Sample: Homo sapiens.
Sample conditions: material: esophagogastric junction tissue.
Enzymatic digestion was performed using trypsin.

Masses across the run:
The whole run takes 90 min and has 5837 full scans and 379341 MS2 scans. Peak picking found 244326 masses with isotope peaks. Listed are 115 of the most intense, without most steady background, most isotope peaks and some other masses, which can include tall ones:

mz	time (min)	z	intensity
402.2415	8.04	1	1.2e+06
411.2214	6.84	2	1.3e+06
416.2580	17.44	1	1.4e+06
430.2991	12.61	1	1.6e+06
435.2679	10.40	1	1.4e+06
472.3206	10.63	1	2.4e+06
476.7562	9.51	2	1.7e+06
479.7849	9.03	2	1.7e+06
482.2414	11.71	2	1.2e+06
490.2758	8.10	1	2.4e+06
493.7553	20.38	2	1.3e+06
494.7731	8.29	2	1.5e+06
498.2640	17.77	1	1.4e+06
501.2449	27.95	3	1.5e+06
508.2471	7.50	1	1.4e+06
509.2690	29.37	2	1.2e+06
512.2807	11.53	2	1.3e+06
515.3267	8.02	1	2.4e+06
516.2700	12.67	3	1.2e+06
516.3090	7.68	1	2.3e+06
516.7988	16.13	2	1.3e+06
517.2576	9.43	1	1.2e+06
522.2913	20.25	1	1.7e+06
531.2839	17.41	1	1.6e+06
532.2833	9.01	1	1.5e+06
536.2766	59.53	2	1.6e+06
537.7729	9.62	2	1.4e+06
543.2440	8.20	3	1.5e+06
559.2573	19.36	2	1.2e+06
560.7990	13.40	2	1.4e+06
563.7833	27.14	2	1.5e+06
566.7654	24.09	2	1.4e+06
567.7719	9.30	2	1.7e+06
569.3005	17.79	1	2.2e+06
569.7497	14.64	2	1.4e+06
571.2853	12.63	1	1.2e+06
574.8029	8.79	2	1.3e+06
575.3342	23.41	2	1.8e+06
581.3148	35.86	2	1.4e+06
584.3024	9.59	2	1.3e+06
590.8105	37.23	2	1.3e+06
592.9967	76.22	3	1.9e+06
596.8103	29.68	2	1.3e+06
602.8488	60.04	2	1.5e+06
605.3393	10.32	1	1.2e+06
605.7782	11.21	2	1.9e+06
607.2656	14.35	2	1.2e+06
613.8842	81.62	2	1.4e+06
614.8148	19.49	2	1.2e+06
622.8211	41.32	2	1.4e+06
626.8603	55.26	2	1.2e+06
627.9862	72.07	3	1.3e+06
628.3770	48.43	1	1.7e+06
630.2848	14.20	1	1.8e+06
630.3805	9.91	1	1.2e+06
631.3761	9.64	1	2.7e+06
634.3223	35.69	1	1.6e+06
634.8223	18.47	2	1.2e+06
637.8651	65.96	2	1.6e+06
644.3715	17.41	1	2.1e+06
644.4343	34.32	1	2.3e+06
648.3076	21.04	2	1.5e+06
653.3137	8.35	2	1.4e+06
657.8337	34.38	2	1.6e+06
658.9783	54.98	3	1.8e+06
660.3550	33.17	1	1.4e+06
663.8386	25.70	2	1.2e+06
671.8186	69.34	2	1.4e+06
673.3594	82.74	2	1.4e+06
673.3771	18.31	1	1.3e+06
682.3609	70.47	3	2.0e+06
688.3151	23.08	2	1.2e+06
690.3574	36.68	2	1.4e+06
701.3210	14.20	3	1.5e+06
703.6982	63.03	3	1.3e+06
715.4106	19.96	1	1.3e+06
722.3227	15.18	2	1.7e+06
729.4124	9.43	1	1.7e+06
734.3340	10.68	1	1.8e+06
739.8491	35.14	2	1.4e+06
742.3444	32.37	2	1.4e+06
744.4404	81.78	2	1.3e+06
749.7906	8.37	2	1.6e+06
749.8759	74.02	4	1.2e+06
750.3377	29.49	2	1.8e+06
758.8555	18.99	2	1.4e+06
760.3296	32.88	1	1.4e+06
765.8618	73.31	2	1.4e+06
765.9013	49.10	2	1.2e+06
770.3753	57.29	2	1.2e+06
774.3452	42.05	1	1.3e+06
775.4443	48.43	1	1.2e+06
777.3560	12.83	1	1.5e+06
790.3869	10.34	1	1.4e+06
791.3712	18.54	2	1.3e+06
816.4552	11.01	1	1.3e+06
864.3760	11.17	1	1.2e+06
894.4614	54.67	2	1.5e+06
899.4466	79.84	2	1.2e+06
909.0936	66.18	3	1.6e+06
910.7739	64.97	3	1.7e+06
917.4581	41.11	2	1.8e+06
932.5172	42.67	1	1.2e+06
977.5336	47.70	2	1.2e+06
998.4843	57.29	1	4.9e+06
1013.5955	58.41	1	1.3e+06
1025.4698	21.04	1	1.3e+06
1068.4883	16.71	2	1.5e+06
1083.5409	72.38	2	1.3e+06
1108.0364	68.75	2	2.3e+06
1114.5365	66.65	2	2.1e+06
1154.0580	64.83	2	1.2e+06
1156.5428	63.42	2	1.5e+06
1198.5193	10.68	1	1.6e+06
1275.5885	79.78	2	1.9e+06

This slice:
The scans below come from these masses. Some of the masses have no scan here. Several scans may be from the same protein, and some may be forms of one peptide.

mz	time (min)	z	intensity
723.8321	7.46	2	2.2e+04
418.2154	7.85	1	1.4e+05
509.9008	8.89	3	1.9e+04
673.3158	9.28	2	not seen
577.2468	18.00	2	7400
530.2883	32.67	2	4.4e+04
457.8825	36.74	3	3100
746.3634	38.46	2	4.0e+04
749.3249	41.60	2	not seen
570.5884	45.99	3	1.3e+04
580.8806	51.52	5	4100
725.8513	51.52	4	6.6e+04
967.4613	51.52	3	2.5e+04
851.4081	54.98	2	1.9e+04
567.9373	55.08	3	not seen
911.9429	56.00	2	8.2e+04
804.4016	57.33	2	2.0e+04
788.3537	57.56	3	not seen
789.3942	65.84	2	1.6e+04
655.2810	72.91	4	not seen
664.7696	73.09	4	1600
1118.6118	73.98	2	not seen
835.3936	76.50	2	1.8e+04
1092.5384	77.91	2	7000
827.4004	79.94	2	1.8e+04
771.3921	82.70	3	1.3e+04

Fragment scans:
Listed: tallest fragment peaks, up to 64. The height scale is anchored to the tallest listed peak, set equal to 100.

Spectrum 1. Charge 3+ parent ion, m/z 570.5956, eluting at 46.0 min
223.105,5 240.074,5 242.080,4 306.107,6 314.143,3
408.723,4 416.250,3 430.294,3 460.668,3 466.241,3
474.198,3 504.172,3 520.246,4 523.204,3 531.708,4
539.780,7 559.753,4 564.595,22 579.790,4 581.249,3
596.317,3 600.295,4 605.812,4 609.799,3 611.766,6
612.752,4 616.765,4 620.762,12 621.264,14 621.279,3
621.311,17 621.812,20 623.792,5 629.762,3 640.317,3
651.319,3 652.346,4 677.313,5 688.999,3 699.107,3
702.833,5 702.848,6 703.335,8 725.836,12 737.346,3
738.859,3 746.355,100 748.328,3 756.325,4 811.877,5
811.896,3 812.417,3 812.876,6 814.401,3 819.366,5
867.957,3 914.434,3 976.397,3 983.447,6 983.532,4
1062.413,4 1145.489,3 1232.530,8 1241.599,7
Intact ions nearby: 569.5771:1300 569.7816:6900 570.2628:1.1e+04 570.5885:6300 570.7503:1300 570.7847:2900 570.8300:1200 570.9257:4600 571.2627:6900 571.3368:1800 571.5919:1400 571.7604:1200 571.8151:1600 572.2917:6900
Identified fragments:
430.294: y4
408.723: y7^2
466.241: y8^2
539.780: y9^2
1241.599: y10
621.311: y10^2
702.848: y11^2
746.355: y12^2
811.877: y13^2
306.107: b3
737.346: y12-H2O^2
564.595: parent-H2O^3
474.198: int(YYF)
621.812: y10^2 13C
Sequence: SMSYYFDRDDVALK
Match confidence: secure
From: Ferritin heavy chain (FTH1, P02794)

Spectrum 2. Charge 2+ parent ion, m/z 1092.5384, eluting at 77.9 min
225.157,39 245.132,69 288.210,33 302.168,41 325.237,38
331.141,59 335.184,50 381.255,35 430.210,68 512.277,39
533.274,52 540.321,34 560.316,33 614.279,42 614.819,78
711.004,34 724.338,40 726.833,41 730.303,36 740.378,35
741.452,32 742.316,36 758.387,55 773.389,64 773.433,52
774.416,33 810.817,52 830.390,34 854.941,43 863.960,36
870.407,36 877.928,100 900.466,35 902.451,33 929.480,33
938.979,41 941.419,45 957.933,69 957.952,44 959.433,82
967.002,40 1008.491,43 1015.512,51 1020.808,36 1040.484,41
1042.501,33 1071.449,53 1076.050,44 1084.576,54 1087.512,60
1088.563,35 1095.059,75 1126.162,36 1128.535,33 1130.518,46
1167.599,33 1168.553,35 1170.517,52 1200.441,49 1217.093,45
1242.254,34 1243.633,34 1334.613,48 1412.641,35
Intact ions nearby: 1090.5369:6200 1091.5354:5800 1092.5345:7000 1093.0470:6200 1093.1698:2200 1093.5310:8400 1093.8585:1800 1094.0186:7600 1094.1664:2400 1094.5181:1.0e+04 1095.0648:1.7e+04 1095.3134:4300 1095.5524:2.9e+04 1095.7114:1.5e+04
Identified fragments:
742.316: y6
941.419: y9
1040.484: y10
877.928: y16^2
957.952: y17^2
430.210: b4
773.389: b7
902.451: b8
1015.512: b9
1243.633: b11
Sequence: GIVC(+57.02)PFVEIEVAGAEYDSTK
Match confidence: probable
From: 1-phosphatidylinositol 4,5-bisphosphate phosphodiesterase gamma-1 (PLCG1, P19174)

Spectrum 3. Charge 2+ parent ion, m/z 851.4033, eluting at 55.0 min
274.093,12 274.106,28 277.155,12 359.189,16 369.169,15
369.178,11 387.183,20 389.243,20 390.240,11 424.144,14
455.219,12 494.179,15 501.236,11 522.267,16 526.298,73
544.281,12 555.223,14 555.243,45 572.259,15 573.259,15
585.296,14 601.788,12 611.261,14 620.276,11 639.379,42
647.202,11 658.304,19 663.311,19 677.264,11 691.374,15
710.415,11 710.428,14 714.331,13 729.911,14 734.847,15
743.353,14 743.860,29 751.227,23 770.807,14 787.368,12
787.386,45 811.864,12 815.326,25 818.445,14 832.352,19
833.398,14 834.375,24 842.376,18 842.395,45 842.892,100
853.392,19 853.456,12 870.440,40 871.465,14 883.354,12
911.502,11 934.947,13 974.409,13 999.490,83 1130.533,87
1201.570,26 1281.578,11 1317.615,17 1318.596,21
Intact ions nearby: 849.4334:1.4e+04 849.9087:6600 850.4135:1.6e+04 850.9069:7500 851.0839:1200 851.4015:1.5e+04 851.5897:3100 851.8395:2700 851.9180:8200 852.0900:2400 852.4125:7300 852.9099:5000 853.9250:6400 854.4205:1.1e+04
Identified fragments:
389.243: y3
526.298: y4
639.379: y5
710.415: y6
870.440: y7
999.490: y8
1130.533: y9
1201.570: y10
658.304: y11^2
743.353: y13^2
274.106: b3
387.183: b4
501.236: b5
572.259: b6
832.352: b8
734.847: y13-NH3^2
369.178: b4-H2O
555.243: b6-NH3
815.326: b8-NH3
359.189: a4
842.395: parent-H2O^2
842.892: parent-NH3^2
Sequence: ESGLNAMEC(+57.02)ALHLEK
Match confidence: secure
From: Ferritin heavy chain (FTH1, P02794)

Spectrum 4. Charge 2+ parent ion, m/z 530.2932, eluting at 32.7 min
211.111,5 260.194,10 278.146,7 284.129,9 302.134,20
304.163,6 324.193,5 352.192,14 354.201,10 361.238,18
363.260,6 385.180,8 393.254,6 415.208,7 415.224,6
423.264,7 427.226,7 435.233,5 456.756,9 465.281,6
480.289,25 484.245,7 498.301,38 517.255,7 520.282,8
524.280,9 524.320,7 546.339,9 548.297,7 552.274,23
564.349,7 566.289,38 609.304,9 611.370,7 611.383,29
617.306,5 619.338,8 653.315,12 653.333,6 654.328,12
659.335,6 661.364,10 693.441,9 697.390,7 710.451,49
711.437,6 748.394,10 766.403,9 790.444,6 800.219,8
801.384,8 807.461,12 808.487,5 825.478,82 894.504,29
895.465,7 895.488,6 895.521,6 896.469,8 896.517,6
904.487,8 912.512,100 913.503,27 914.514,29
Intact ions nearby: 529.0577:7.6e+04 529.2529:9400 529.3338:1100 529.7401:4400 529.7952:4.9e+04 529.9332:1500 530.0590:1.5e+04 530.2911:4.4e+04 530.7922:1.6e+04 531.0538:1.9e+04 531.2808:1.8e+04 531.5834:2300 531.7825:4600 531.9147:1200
Identified fragments:
260.194: y2
361.238: y3
498.301: y4
611.383: y5
710.451: y6
825.478: y7
912.512: y8
456.756: y8^2
480.289: y4-H2O
807.461: y7-H2O
894.504: y8-H2O
895.488: y8-NH3
895.465: b8-H2O
302.134: int(SDV)
465.281: int(LHTI)
896.469: b8-H2O 13C
Sequence: FSDVLHTIK
Match confidence: secure
From: 1-phosphatidylinositol 4,5-bisphosphate phosphodiesterase gamma-1 (PLCG1, P19174)

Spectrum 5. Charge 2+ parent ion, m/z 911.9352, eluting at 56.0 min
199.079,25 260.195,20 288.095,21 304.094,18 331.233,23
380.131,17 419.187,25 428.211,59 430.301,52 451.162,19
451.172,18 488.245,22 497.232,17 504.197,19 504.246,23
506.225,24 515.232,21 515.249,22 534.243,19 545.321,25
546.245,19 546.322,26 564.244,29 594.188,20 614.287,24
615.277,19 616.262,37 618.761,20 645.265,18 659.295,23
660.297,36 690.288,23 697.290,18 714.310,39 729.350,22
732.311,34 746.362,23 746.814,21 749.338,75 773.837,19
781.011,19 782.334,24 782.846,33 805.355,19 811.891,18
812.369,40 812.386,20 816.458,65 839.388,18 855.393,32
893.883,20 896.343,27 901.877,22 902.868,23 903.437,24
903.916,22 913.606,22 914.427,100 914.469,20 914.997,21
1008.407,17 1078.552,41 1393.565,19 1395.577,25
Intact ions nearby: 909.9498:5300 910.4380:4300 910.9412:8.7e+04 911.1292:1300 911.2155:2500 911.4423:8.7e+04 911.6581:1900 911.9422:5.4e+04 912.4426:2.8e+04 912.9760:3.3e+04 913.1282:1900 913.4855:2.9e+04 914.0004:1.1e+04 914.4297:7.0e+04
Compared with scan 1, the neutral mass is about 113.09 Da heavier. The peaks in common include that scan's y4, y12^2 and y13^2.
Identified fragments:
260.195: y2
331.233: y3
430.301: y4
545.321: y5
816.458: y7
1078.552: y9
746.362: y12^2
811.891: y13^2
855.393: y14^2
1393.565: b11
697.290: b11^2
746.814: b12^2
782.334: b13^2
914.469: y8-NH3
564.244: b5-H2O
773.837: b13-NH3^2
903.437: parent-NH3^2
812.386: y13^2 13C
Sequence: LSMSYYFDRDDVALK
Match confidence: secure
From: Ferritin heavy chain (FTH1, P02794)

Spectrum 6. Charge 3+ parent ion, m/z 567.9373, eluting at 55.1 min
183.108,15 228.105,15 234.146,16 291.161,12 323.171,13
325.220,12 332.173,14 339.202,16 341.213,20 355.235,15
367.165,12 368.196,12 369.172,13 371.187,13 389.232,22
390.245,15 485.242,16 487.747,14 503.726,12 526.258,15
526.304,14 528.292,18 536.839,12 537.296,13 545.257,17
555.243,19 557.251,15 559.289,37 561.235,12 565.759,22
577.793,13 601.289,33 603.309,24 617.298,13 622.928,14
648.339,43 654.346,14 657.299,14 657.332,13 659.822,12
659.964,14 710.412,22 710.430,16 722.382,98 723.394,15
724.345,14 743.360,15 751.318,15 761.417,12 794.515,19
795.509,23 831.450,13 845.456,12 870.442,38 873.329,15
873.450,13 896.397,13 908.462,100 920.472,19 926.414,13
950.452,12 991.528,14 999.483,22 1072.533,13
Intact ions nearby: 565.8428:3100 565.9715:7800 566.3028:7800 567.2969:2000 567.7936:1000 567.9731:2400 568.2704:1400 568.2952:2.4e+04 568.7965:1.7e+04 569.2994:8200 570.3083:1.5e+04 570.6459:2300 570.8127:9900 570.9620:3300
Same neutral mass as scan 3, at another charge and at about the same time. Recurring here: that scan's y3, y4, y6, y7, y8 and y13^2.
Identified fragments:
389.232: y3
526.304: y4
710.412: y6
870.442: y7
999.483: y8
565.759: y9^2
601.289: y10^2
743.360: y13^2
557.251: y9-NH3^2
369.172: b4-H2O
555.243: b6-NH3
Sequence: ESGLNAMEC(+57.02)ALHLEK
Match confidence: secure
From: Ferritin heavy chain (FTH1, P02794)

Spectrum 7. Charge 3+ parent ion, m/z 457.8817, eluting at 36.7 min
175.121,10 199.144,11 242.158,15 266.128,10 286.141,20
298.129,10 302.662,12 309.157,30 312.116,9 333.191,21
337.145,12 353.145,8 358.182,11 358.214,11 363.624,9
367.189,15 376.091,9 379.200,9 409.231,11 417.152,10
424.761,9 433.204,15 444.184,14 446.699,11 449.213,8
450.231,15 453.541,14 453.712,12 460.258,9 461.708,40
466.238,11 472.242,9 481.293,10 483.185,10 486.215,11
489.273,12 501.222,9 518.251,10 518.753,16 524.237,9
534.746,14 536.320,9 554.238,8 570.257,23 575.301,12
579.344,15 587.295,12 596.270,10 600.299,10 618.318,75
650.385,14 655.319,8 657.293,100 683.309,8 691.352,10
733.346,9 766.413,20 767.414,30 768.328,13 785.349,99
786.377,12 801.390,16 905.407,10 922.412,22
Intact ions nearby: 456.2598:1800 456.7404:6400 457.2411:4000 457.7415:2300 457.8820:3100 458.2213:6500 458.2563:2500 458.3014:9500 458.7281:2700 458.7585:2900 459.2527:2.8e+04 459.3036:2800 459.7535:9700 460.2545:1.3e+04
Identified fragments:
175.121: y1
433.204: y3
570.257: y4
657.293: y5
785.349: y6
922.412: y7
461.708: y7^2
518.251: y8^2
450.231: b3
587.295: b4
358.182: b5^2
534.746: b8^2
768.328: y6-NH3
309.157: a2
466.238: int(LHQS)
483.185: int(SHEE)
Sequence: (+26.02)-YFLHQSHEER
Match confidence: probable
From: Ferritin heavy chain (FTH1, P02794)

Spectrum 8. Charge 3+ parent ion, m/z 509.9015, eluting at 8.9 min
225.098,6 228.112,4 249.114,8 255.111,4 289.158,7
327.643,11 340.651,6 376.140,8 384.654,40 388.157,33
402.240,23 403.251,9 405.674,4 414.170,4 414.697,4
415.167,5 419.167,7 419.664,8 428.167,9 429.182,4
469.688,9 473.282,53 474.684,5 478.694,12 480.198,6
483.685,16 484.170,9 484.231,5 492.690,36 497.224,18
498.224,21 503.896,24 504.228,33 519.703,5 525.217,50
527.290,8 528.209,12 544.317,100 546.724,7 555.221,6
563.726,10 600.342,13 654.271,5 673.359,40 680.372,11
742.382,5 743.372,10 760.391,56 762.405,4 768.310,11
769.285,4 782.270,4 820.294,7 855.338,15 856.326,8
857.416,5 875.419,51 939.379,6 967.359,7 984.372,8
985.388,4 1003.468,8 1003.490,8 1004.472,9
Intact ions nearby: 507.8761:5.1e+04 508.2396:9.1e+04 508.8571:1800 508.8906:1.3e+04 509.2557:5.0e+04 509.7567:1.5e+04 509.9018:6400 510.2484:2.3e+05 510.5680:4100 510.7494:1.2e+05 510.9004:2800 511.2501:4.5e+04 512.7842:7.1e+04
Identified fragments: none made
Sequence: none found

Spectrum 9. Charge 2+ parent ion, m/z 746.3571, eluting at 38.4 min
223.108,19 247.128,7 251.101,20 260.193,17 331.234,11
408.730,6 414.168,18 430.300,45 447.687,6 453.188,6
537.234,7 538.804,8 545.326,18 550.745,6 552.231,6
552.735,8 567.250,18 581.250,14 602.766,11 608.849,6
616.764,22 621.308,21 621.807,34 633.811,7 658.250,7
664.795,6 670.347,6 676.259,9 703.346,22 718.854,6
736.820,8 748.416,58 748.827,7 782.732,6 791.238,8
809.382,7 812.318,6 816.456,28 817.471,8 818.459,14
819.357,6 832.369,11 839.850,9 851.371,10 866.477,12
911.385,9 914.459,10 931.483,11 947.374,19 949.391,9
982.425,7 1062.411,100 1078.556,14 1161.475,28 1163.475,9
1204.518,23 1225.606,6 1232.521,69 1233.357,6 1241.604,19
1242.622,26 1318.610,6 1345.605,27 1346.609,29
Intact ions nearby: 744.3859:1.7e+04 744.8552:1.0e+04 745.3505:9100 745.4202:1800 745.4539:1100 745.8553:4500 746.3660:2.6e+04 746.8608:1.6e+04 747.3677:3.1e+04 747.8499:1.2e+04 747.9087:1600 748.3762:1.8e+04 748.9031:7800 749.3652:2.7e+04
Relative to scan 1, the neutral mass is about 218.07 Da lighter. Shared peaks include scan 1's y4, y7^2, y10 and y10^2.
Identified fragments:
260.193: y2
331.234: y3
430.300: y4
545.326: y5
816.456: y7
408.730: y7^2
931.483: y8
1078.556: y9
1241.604: y10
621.308: y10^2
251.101: b2
414.168: b3
676.259: b5
832.369: b6
947.374: b7
1062.411: b8
1161.475: b9
581.250: b9^2
1232.521: b10
616.764: b10^2
1345.605: b11
914.459: y8-NH3
658.250: b5-H2O
664.795: b11-NH3^2
223.108: a2
1204.518: a10
1346.609: b11 13C
Sequence: SYYFDRDDVALK
Match confidence: secure
From: Ferritin heavy chain (FTH1, P02794)

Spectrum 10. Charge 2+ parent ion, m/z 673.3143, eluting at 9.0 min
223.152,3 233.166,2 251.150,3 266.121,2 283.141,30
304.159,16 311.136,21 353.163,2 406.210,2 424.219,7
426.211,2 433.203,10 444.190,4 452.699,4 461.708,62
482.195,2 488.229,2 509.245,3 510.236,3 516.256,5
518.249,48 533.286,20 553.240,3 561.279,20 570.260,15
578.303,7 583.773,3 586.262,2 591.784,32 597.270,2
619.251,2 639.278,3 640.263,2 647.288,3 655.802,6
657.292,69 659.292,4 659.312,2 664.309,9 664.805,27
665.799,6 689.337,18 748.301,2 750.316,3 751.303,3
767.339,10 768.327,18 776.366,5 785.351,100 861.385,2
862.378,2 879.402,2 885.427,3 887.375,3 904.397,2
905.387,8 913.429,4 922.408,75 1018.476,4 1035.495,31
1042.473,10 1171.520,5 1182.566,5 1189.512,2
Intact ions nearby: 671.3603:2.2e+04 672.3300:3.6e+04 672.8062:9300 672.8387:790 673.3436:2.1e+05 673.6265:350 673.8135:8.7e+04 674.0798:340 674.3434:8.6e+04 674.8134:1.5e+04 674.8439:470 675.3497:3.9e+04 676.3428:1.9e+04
Relative to scan 7, the neutral mass is about 26.01 Da lighter. Recurring here: scan 7's y3, y4, y5, y6, y7, y7^2 and y8^2. Shifted by that mass: that scan's b3 to 424.219, b4 to 561.279.
Identified fragments:
304.159: y2
433.203: y3
570.260: y4
657.292: y5
785.351: y6
922.408: y7
461.708: y7^2
1035.495: y8
518.249: y8^2
1182.566: y9
591.784: y9^2
311.136: b2
424.219: b3
561.279: b4
689.337: b5
776.366: b6
913.429: b7
1042.473: b8
1171.520: b9
586.262: b9^2
553.240: y4-NH3
639.278: y5-H2O
640.263: y5-NH3
767.339: y6-H2O
768.327: y6-NH3
904.397: y7-H2O
905.387: y7-NH3
452.699: y7-H2O^2
1018.476: y8-NH3
509.245: y8-H2O^2
406.210: b3-H2O
283.141: a2
533.286: a4
885.427: a7
664.309: parent-H2O^2
664.805: parent-NH3^2
223.152: int(LH-CO)
251.150: int(LH)
482.195: int(QSHE)
Sequence: YFLHQSHEER
Match confidence: secure
From: Ferritin heavy chain (FTH1, P02794)

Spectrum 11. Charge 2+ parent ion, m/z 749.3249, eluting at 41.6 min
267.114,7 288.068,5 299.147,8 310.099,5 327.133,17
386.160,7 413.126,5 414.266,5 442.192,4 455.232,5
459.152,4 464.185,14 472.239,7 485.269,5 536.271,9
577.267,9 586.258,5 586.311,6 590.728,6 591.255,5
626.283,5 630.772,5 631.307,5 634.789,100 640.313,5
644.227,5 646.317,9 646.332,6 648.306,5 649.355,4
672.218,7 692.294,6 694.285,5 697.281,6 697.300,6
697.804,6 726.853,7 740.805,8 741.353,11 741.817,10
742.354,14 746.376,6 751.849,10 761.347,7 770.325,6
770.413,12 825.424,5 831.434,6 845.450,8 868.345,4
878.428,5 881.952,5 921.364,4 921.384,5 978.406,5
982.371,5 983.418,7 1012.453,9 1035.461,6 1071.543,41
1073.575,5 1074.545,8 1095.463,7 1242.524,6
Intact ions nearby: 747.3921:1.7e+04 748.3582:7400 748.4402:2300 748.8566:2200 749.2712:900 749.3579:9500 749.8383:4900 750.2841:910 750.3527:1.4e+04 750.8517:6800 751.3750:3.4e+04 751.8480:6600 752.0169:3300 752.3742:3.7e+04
Identified fragments:
386.160: y3
646.317: y5
761.347: y6
921.384: y7
586.258: y9^2
634.789: y10^2
692.294: y11^2
327.133: b3
464.185: b4
577.267: b5
310.099: b3-NH3
982.371: b8-NH3
1095.463: b9-NH3
740.805: parent-NH3^2
770.325: int(PHLC(+57.02)DF)
Sequence: NDPHLC(+57.02)DFIETH
Match confidence: secure
From: Ferritin heavy chain (FTH1, P02794)

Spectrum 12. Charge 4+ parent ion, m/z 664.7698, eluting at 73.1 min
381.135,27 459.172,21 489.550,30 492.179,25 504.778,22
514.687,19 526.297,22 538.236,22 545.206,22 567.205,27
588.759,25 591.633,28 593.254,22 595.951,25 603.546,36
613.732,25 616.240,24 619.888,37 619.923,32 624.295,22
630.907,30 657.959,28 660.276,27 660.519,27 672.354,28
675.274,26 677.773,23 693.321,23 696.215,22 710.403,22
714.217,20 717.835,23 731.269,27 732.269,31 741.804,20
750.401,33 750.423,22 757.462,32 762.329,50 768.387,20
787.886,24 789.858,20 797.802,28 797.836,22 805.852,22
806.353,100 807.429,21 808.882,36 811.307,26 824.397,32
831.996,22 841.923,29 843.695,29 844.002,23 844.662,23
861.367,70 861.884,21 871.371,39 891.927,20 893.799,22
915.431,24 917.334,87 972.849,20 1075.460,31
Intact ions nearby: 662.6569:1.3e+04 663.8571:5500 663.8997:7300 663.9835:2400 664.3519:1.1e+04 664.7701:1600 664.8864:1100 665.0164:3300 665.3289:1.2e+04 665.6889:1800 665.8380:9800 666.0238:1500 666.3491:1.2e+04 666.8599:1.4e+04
Identified fragments:
526.297: y4
710.403: y6
489.550: y12^3
762.329: y13^2
805.852: y14^2
616.240: b5
731.269: b6
917.334: b7
459.172: b7^2
567.205: b9^2
893.799: b15^2
861.367: y15-H2O^2
514.687: b8-H2O^2
660.276: parent-H2O^4
660.519: parent-NH3^4
Sequence: KPDC(+57.02)DDWESGLNAMEC(+57.02)ALHLEK with a calcium ion in place of two protons (+37.947 Da) (unlocalised)
Match confidence: uncertain
From: Ferritin heavy chain (FTH1, P02794), if the peptide is right

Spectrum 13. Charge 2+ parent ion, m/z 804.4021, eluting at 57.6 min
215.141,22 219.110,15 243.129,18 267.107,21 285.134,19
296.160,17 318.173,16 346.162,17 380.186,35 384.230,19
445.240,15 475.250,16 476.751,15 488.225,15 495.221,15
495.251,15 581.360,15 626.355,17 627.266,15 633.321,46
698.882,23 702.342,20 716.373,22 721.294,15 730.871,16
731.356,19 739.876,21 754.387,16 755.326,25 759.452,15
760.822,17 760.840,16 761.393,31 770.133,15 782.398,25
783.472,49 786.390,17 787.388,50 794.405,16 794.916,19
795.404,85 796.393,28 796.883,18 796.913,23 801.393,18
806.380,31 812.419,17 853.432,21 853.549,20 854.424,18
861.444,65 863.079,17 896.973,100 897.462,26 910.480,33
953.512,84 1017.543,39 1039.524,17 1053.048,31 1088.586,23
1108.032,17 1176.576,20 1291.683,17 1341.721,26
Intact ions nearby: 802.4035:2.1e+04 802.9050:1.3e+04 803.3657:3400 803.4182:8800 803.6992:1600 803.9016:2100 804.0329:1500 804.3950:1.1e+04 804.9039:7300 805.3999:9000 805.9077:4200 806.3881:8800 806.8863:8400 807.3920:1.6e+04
Identified fragments:
783.472: y7
1341.721: y12
739.876: y13^2
267.107: b2
380.186: b3
495.221: b4
730.871: y13-H2O^2
731.356: y13-NH3^2
795.404: parent-H2O^2
Sequence: EHLDENSPLGDLLR
Match confidence: probable
From: 1-phosphatidylinositol 4,5-bisphosphate phosphodiesterase gamma-1 (PLCG1, P19174)

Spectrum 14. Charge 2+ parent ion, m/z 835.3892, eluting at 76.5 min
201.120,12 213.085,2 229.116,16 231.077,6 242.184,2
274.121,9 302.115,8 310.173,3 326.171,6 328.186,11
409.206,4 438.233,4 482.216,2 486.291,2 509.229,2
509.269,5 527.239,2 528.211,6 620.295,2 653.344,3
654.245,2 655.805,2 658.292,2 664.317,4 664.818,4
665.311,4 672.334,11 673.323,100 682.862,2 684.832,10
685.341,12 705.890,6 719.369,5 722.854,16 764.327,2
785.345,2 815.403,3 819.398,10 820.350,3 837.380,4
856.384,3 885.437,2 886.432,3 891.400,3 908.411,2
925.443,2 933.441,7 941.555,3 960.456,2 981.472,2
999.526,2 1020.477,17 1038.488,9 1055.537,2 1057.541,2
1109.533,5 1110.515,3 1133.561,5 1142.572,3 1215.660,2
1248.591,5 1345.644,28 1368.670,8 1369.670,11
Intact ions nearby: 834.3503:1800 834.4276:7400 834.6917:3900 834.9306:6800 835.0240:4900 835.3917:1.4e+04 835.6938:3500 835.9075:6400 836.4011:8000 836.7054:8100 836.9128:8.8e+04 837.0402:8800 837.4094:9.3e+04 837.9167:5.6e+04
Identified fragments:
409.206: y3
885.437: y7
1055.537: y9
1142.572: y10
1368.670: y12
684.832: y12^2
231.077: b2
302.115: b3
528.211: b5
785.345: b8
856.384: b9
654.245: b7-H2O
274.121: a3
1369.670: y12 13C
Sequence: (+26.02)-M(+15.99)GAPESGLAEYLFDK
Match confidence: uncertain
From: Ferritin heavy chain (FTH1, P02794), if the peptide is right

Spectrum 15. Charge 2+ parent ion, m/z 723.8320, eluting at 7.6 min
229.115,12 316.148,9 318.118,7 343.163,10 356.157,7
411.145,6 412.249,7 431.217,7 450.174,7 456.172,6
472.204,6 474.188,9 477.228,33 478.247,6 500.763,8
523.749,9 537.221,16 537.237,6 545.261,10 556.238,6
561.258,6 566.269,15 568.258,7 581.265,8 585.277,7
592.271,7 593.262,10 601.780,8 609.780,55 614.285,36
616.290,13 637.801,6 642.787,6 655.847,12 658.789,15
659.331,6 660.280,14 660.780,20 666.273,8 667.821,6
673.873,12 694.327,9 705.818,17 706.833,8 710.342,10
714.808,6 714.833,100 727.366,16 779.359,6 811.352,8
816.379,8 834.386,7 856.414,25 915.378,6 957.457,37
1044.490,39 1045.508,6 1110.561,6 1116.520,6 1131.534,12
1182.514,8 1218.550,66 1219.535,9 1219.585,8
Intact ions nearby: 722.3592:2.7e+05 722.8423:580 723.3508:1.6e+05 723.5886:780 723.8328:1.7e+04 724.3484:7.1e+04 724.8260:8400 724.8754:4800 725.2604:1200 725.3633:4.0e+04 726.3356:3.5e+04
Identified fragments:
477.228: y4
614.285: y5
727.366: y6
856.414: y7
957.457: y8
1044.490: y9
566.269: y10^2
1218.550: y11
609.780: y11^2
229.115: b2
316.148: b3
710.342: y6-NH3
472.204: b5-H2O
714.833: parent-H2O^2
Sequence: EVSSSTELHSNEK
Match confidence: secure
From: 1-phosphatidylinositol 4,5-bisphosphate phosphodiesterase gamma-1 (PLCG1, P19174)

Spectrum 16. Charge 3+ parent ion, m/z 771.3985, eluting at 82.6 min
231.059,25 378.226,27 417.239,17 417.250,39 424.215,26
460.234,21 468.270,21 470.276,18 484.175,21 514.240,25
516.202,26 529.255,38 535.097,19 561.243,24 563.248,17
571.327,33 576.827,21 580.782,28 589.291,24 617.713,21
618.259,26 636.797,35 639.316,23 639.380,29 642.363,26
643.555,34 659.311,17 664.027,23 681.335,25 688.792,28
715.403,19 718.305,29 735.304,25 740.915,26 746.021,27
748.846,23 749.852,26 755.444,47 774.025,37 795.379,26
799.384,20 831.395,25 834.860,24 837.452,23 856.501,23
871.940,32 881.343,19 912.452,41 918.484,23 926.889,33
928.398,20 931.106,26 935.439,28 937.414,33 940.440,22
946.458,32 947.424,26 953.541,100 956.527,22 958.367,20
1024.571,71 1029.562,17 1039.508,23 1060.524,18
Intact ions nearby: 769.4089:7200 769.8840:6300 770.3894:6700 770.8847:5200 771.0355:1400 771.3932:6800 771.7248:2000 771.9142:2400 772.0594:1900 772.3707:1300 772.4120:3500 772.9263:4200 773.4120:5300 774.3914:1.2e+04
Identified fragments:
417.250: y3
755.444: y6
378.226: y6^2
856.501: y7
953.541: y8
1024.571: y9
576.827: y10^2
571.327: b5
831.395: b7
468.270: y8-H2O^2
Sequence: GLTWLMEDTLQAPTPLQIER
Match confidence: probable
From: 1-phosphatidylinositol 4,5-bisphosphate phosphodiesterase gamma-1 (PLCG1, P19174)

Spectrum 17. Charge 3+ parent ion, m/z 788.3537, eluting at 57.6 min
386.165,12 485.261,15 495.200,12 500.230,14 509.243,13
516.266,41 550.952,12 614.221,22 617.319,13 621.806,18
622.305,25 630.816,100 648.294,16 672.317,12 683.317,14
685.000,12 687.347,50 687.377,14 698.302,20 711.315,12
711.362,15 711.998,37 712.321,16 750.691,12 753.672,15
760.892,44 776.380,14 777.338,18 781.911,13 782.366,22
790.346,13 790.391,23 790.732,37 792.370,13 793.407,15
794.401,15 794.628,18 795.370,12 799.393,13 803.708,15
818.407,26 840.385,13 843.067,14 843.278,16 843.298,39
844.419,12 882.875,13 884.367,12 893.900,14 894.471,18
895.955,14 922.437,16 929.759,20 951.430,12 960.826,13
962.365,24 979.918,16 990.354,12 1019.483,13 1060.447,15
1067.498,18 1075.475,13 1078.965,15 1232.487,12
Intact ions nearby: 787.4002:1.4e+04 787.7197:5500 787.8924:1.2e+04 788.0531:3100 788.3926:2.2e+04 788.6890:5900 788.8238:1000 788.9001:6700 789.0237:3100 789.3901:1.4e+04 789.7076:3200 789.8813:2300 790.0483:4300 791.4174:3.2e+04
Identified fragments:
617.319: y5
630.816: y10^2
687.347: y11^2
760.892: y12^2
818.407: y13^2
893.900: y14^2
1067.498: y17^2
711.998: y17^3
843.298: b7
990.354: b8
1232.487: b10
621.806: y10-H2O^2
622.305: y10-NH3^2
962.365: a8
782.366: parent-H2O^3
614.221: int(PHLC(+47.98)D)
Sequence: NDPHLC(+47.98)DFIETHYLNEQVK
Match confidence: uncertain
From: Ferritin heavy chain (FTH1, P02794), if the peptide is right

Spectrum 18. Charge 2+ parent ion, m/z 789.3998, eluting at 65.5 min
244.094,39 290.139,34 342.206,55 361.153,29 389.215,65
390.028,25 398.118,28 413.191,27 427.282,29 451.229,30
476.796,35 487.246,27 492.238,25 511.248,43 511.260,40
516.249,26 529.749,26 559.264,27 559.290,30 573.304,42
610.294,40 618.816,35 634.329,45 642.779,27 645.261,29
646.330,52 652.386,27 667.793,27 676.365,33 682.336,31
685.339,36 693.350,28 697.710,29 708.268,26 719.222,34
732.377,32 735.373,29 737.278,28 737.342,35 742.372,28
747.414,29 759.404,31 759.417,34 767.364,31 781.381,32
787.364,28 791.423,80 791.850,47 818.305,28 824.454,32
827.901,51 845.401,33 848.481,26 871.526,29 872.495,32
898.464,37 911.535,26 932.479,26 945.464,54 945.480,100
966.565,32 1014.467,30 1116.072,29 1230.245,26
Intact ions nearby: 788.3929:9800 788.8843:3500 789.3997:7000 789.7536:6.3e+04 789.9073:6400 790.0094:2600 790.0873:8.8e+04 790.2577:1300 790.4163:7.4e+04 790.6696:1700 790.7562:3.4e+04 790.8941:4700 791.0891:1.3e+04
Identified fragments:
389.215: y3
646.330: y5
759.417: y6
945.480: y8
618.816: y10^2
342.206: b3
932.479: b8
610.294: y10-NH3^2
667.793: y11-NH3^2
487.246: b4-H2O
Sequence: LLDYQGELWAVDR
Match confidence: favoured
From: 1-phosphatidylinositol 4,5-bisphosphate phosphodiesterase gamma-1 (PLCG1, P19174), if the peptide is right

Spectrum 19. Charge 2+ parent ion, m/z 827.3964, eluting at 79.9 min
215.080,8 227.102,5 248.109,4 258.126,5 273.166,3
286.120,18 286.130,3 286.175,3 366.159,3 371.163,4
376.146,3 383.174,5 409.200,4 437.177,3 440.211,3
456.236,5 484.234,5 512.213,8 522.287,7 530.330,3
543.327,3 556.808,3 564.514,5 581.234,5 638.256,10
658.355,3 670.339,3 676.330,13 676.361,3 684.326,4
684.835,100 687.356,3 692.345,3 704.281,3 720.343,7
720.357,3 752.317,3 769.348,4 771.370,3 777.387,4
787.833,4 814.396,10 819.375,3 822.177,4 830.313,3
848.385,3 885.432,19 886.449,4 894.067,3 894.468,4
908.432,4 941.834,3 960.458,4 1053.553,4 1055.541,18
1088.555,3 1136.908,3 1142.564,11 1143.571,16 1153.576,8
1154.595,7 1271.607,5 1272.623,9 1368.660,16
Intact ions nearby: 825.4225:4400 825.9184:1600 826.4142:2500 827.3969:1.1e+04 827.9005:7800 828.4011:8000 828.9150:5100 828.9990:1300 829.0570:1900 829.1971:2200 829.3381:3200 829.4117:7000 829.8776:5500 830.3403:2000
Identified fragments:
409.200: y3
522.287: y4
814.396: y6
885.432: y7
1055.541: y9
1142.564: y10
1271.607: y11
1368.660: y12
684.835: y12^2
720.357: y13^2
215.080: b2
286.120: b3
383.174: b4
512.213: b5
769.348: b8
676.330: y12-NH3^2
581.234: b6-H2O
638.256: b7-H2O
258.126: a3
227.102: int(PE)
484.234: int(PESGL)
Sequence: (+26.02)-MGAPESGLAEYLFDK
Match confidence: probable
From: Ferritin heavy chain (FTH1, P02794)

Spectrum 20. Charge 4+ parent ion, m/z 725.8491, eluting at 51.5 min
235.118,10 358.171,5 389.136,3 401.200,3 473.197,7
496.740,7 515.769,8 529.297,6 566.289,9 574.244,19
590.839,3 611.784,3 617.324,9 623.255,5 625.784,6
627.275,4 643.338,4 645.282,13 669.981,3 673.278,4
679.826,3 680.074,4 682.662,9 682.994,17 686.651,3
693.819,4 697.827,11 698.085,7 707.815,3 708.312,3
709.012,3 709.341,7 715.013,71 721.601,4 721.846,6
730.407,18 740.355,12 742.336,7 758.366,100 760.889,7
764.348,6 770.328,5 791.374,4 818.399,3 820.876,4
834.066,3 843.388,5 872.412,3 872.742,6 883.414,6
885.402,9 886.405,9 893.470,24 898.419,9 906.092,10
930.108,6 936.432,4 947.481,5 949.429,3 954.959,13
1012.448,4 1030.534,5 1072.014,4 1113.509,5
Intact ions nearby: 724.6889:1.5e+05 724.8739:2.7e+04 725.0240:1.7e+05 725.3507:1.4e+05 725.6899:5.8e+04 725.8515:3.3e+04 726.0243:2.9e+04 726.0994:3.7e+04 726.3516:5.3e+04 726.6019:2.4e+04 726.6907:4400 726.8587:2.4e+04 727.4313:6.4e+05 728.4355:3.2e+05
Identified fragments:
617.324: y5
730.407: y6
893.470: y7
1030.534: y8
515.769: y8^2
566.289: y9^2
760.889: y12^2
818.399: y13^2
898.419: y14^2
954.959: y15^2
682.662: y16^3
1072.014: y17^2
715.013: y17^3
791.374: y19^3
834.066: y20^3
872.412: y21^3
906.092: y22^3
401.200: b4
529.297: b5
643.338: b6
758.366: b7
496.740: b9^2
764.348: b13^2
885.402: b15^2
669.981: b17^3
740.355: b7-H2O
721.601: parent-NH3^4
235.118: int(PH)
358.171: int(DKN)
473.197: int(DKND)
623.255: int(PHLC(+57.02)D)
770.328: int(PHLC(+57.02)DF)
682.994: y16^3 13C
721.846: parent-NH3^4 13C
872.742: y21^3 13C
Sequence: LATDKNDPHLC(+57.02)DFIETHYLNEQVK
Match confidence: secure
From: Ferritin heavy chain (FTH1, P02794)

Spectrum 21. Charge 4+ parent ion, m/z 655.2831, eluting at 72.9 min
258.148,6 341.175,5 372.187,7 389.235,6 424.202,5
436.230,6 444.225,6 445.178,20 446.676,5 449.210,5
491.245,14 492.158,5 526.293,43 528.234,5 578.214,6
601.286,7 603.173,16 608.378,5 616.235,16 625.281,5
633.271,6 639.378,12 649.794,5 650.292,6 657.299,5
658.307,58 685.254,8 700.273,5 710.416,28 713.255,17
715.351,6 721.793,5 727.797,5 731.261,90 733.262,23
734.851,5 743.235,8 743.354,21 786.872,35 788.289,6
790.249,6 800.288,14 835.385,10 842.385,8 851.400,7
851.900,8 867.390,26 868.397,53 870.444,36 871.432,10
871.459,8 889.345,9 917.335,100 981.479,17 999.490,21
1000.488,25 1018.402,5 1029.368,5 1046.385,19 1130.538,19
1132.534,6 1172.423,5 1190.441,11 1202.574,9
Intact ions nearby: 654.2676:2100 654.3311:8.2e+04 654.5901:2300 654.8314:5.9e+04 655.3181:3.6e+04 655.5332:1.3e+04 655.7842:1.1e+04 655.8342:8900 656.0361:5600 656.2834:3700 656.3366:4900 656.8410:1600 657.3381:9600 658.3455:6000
Against scan 3, the neutral mass is about 916.31 Da heavier. Shared peaks include scan 3's y4, y5, y6, y7, y8, y9, y11^2 and y13^2. Moved by the same mass: scan 3's b3 to 1190.441 (b10 here).
Identified fragments:
389.235: y3
526.293: y4
639.378: y5
710.416: y6
870.444: y7
999.490: y8
1130.538: y9
601.286: y10^2
658.307: y11^2
743.354: y13^2
786.872: y14^2
851.400: y15^2
341.175: b3
616.235: b5
731.261: b6
917.335: b7
1046.385: b8
1190.441: b10
258.148: y2-H2O
981.479: y8-H2O
491.245: y8-H2O^2
649.794: y11-NH3^2
734.851: y13-NH3^2
842.385: y15-H2O^2
713.255: b6-H2O
1029.368: b8-NH3
1172.423: b10-H2O
700.273: b12-H2O^2
889.345: a7
372.187: int(SGLN)
492.158: int(AMEC(+57.02))
650.292: y11-NH3^2 13C
851.900: y15^2 13C
1000.488: y8 13C
Sequence: KPDC(+57.02)DDWESGLNAMEC(+57.02)ALHLEK
Match confidence: secure
From: Ferritin heavy chain (FTH1, P02794)

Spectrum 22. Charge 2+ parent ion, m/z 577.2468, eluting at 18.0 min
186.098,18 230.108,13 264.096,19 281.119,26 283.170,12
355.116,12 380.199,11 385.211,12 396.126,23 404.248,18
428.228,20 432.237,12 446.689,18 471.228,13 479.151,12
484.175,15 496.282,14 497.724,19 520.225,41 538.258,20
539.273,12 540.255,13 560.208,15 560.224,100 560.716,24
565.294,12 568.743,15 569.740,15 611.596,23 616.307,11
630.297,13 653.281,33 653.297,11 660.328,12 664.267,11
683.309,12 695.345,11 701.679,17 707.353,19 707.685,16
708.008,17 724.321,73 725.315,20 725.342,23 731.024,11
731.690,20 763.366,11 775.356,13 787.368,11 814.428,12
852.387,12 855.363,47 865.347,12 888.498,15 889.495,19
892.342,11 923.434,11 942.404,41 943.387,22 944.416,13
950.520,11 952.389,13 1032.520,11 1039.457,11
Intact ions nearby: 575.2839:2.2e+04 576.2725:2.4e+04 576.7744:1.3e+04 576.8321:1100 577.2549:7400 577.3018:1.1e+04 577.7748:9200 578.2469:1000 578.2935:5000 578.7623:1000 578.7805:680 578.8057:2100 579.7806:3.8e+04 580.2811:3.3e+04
Identified fragments:
538.258: y4
653.281: y5
724.321: y6
855.363: y7
942.404: y8
1039.457: y9
520.225: y9^2
281.119: b3-H2O
484.175: b5-NH3
568.743: parent-NH3^2
Sequence: NPSMADYEAR
Match confidence: secure
From: E3 ubiquitin-protein ligase XIAP (XIAP, P98170)

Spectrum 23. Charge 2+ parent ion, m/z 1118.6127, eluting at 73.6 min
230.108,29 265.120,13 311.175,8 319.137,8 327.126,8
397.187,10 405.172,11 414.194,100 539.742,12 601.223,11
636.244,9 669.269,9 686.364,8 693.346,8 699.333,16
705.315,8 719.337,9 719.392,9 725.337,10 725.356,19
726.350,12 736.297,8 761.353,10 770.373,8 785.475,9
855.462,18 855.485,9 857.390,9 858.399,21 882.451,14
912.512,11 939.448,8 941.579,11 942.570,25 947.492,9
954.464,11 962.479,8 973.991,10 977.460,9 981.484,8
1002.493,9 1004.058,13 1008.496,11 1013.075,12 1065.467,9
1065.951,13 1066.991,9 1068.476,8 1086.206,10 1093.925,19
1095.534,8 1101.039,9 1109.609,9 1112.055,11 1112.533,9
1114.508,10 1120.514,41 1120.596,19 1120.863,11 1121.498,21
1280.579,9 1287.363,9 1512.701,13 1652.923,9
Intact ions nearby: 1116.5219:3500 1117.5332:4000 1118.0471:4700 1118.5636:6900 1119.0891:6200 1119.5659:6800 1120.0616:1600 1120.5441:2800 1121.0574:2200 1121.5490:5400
Identified fragments:
414.194: y4
699.333: y7
770.373: y8
857.390: y9
941.579: b9
1652.923: b16
855.462: b17^2
1004.058: b20^2
1109.609: parent-H2O^2
Sequence: VLGDTLLTKPVEISADGLPSPN
Match confidence: favoured
From: 1-phosphatidylinositol 4,5-bisphosphate phosphodiesterase gamma-1 (PLCG1, P19174), if the peptide is right

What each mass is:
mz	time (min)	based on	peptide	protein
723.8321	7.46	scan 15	EVSSSTELHSNEK	PLCG1
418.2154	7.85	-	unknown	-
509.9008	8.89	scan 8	unknown	-
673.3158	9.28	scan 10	YFLHQSHEER	FTH1
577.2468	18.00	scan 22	NPSMADYEAR	XIAP
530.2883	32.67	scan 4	FSDVLHTIK	PLCG1
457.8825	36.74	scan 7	(+26.02)-YFLHQSHEER	FTH1
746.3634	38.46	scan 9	SYYFDRDDVALK	FTH1
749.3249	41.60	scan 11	NDPHLC(+57.02)DFIETH	FTH1
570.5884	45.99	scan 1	SMSYYFDRDDVALK	FTH1
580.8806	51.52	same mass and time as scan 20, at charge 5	LATDKNDPHLC(+57.02)DFIETHYLNEQVK	FTH1
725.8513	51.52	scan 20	LATDKNDPHLC(+57.02)DFIETHYLNEQVK	FTH1
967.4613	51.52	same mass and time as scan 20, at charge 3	LATDKNDPHLC(+57.02)DFIETHYLNEQVK	FTH1
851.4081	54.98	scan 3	ESGLNAMEC(+57.02)ALHLEK	FTH1
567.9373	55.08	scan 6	ESGLNAMEC(+57.02)ALHLEK	FTH1
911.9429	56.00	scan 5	LSMSYYFDRDDVALK	FTH1
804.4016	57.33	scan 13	EHLDENSPLGDLLR	PLCG1
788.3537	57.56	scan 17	NDPHLC(+47.98)DFIETHYLNEQVK (only a guess)	FTH1, if the peptide is right
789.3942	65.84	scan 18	LLDYQGELWAVDR (uncertain)	PLCG1, if the peptide is right
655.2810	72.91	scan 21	KPDC(+57.02)DDWESGLNAMEC(+57.02)ALHLEK	FTH1
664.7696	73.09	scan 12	KPDC(+57.02)DDWESGLNAMEC(+57.02)ALHLEK and a calcium ion in place of two protons (+37.947 Da), position not fixed by the fragments (only a guess)	FTH1, if the peptide is right
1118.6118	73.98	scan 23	VLGDTLLTKPVEISADGLPSPN (uncertain)	PLCG1, if the peptide is right
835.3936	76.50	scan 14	(+26.02)-M(+15.99)GAPESGLAEYLFDK (only a guess)	FTH1, if the peptide is right
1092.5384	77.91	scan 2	GIVC(+57.02)PFVEIEVAGAEYDSTK	PLCG1
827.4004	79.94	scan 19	(+26.02)-MGAPESGLAEYLFDK	FTH1
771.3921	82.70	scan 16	GLTWLMEDTLQAPTPLQIER	PLCG1

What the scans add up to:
- Scans 1, 3, 5, 6, 7, 9, 10, 11, 19, 20 and 21: 9 peptides of Ferritin heavy chain (FTH1, P02794). These scans cover residues 36-50, 55-64, 88-109, 121-144 and 159-173 of its 183 residues. Scans 12, 14 and 17 may belong here too.
- Scans 2, 4, 13, 15 and 16: 5 peptides of 1-phosphatidylinositol 4,5-bisphosphate phosphodiesterase gamma-1 (PLCG1, P19174). These scans cover residues 136-155, 390-398, 537-549, 860-873 and 1106-1125 of its 1290 residues. Scans 18 and 23 may belong here too.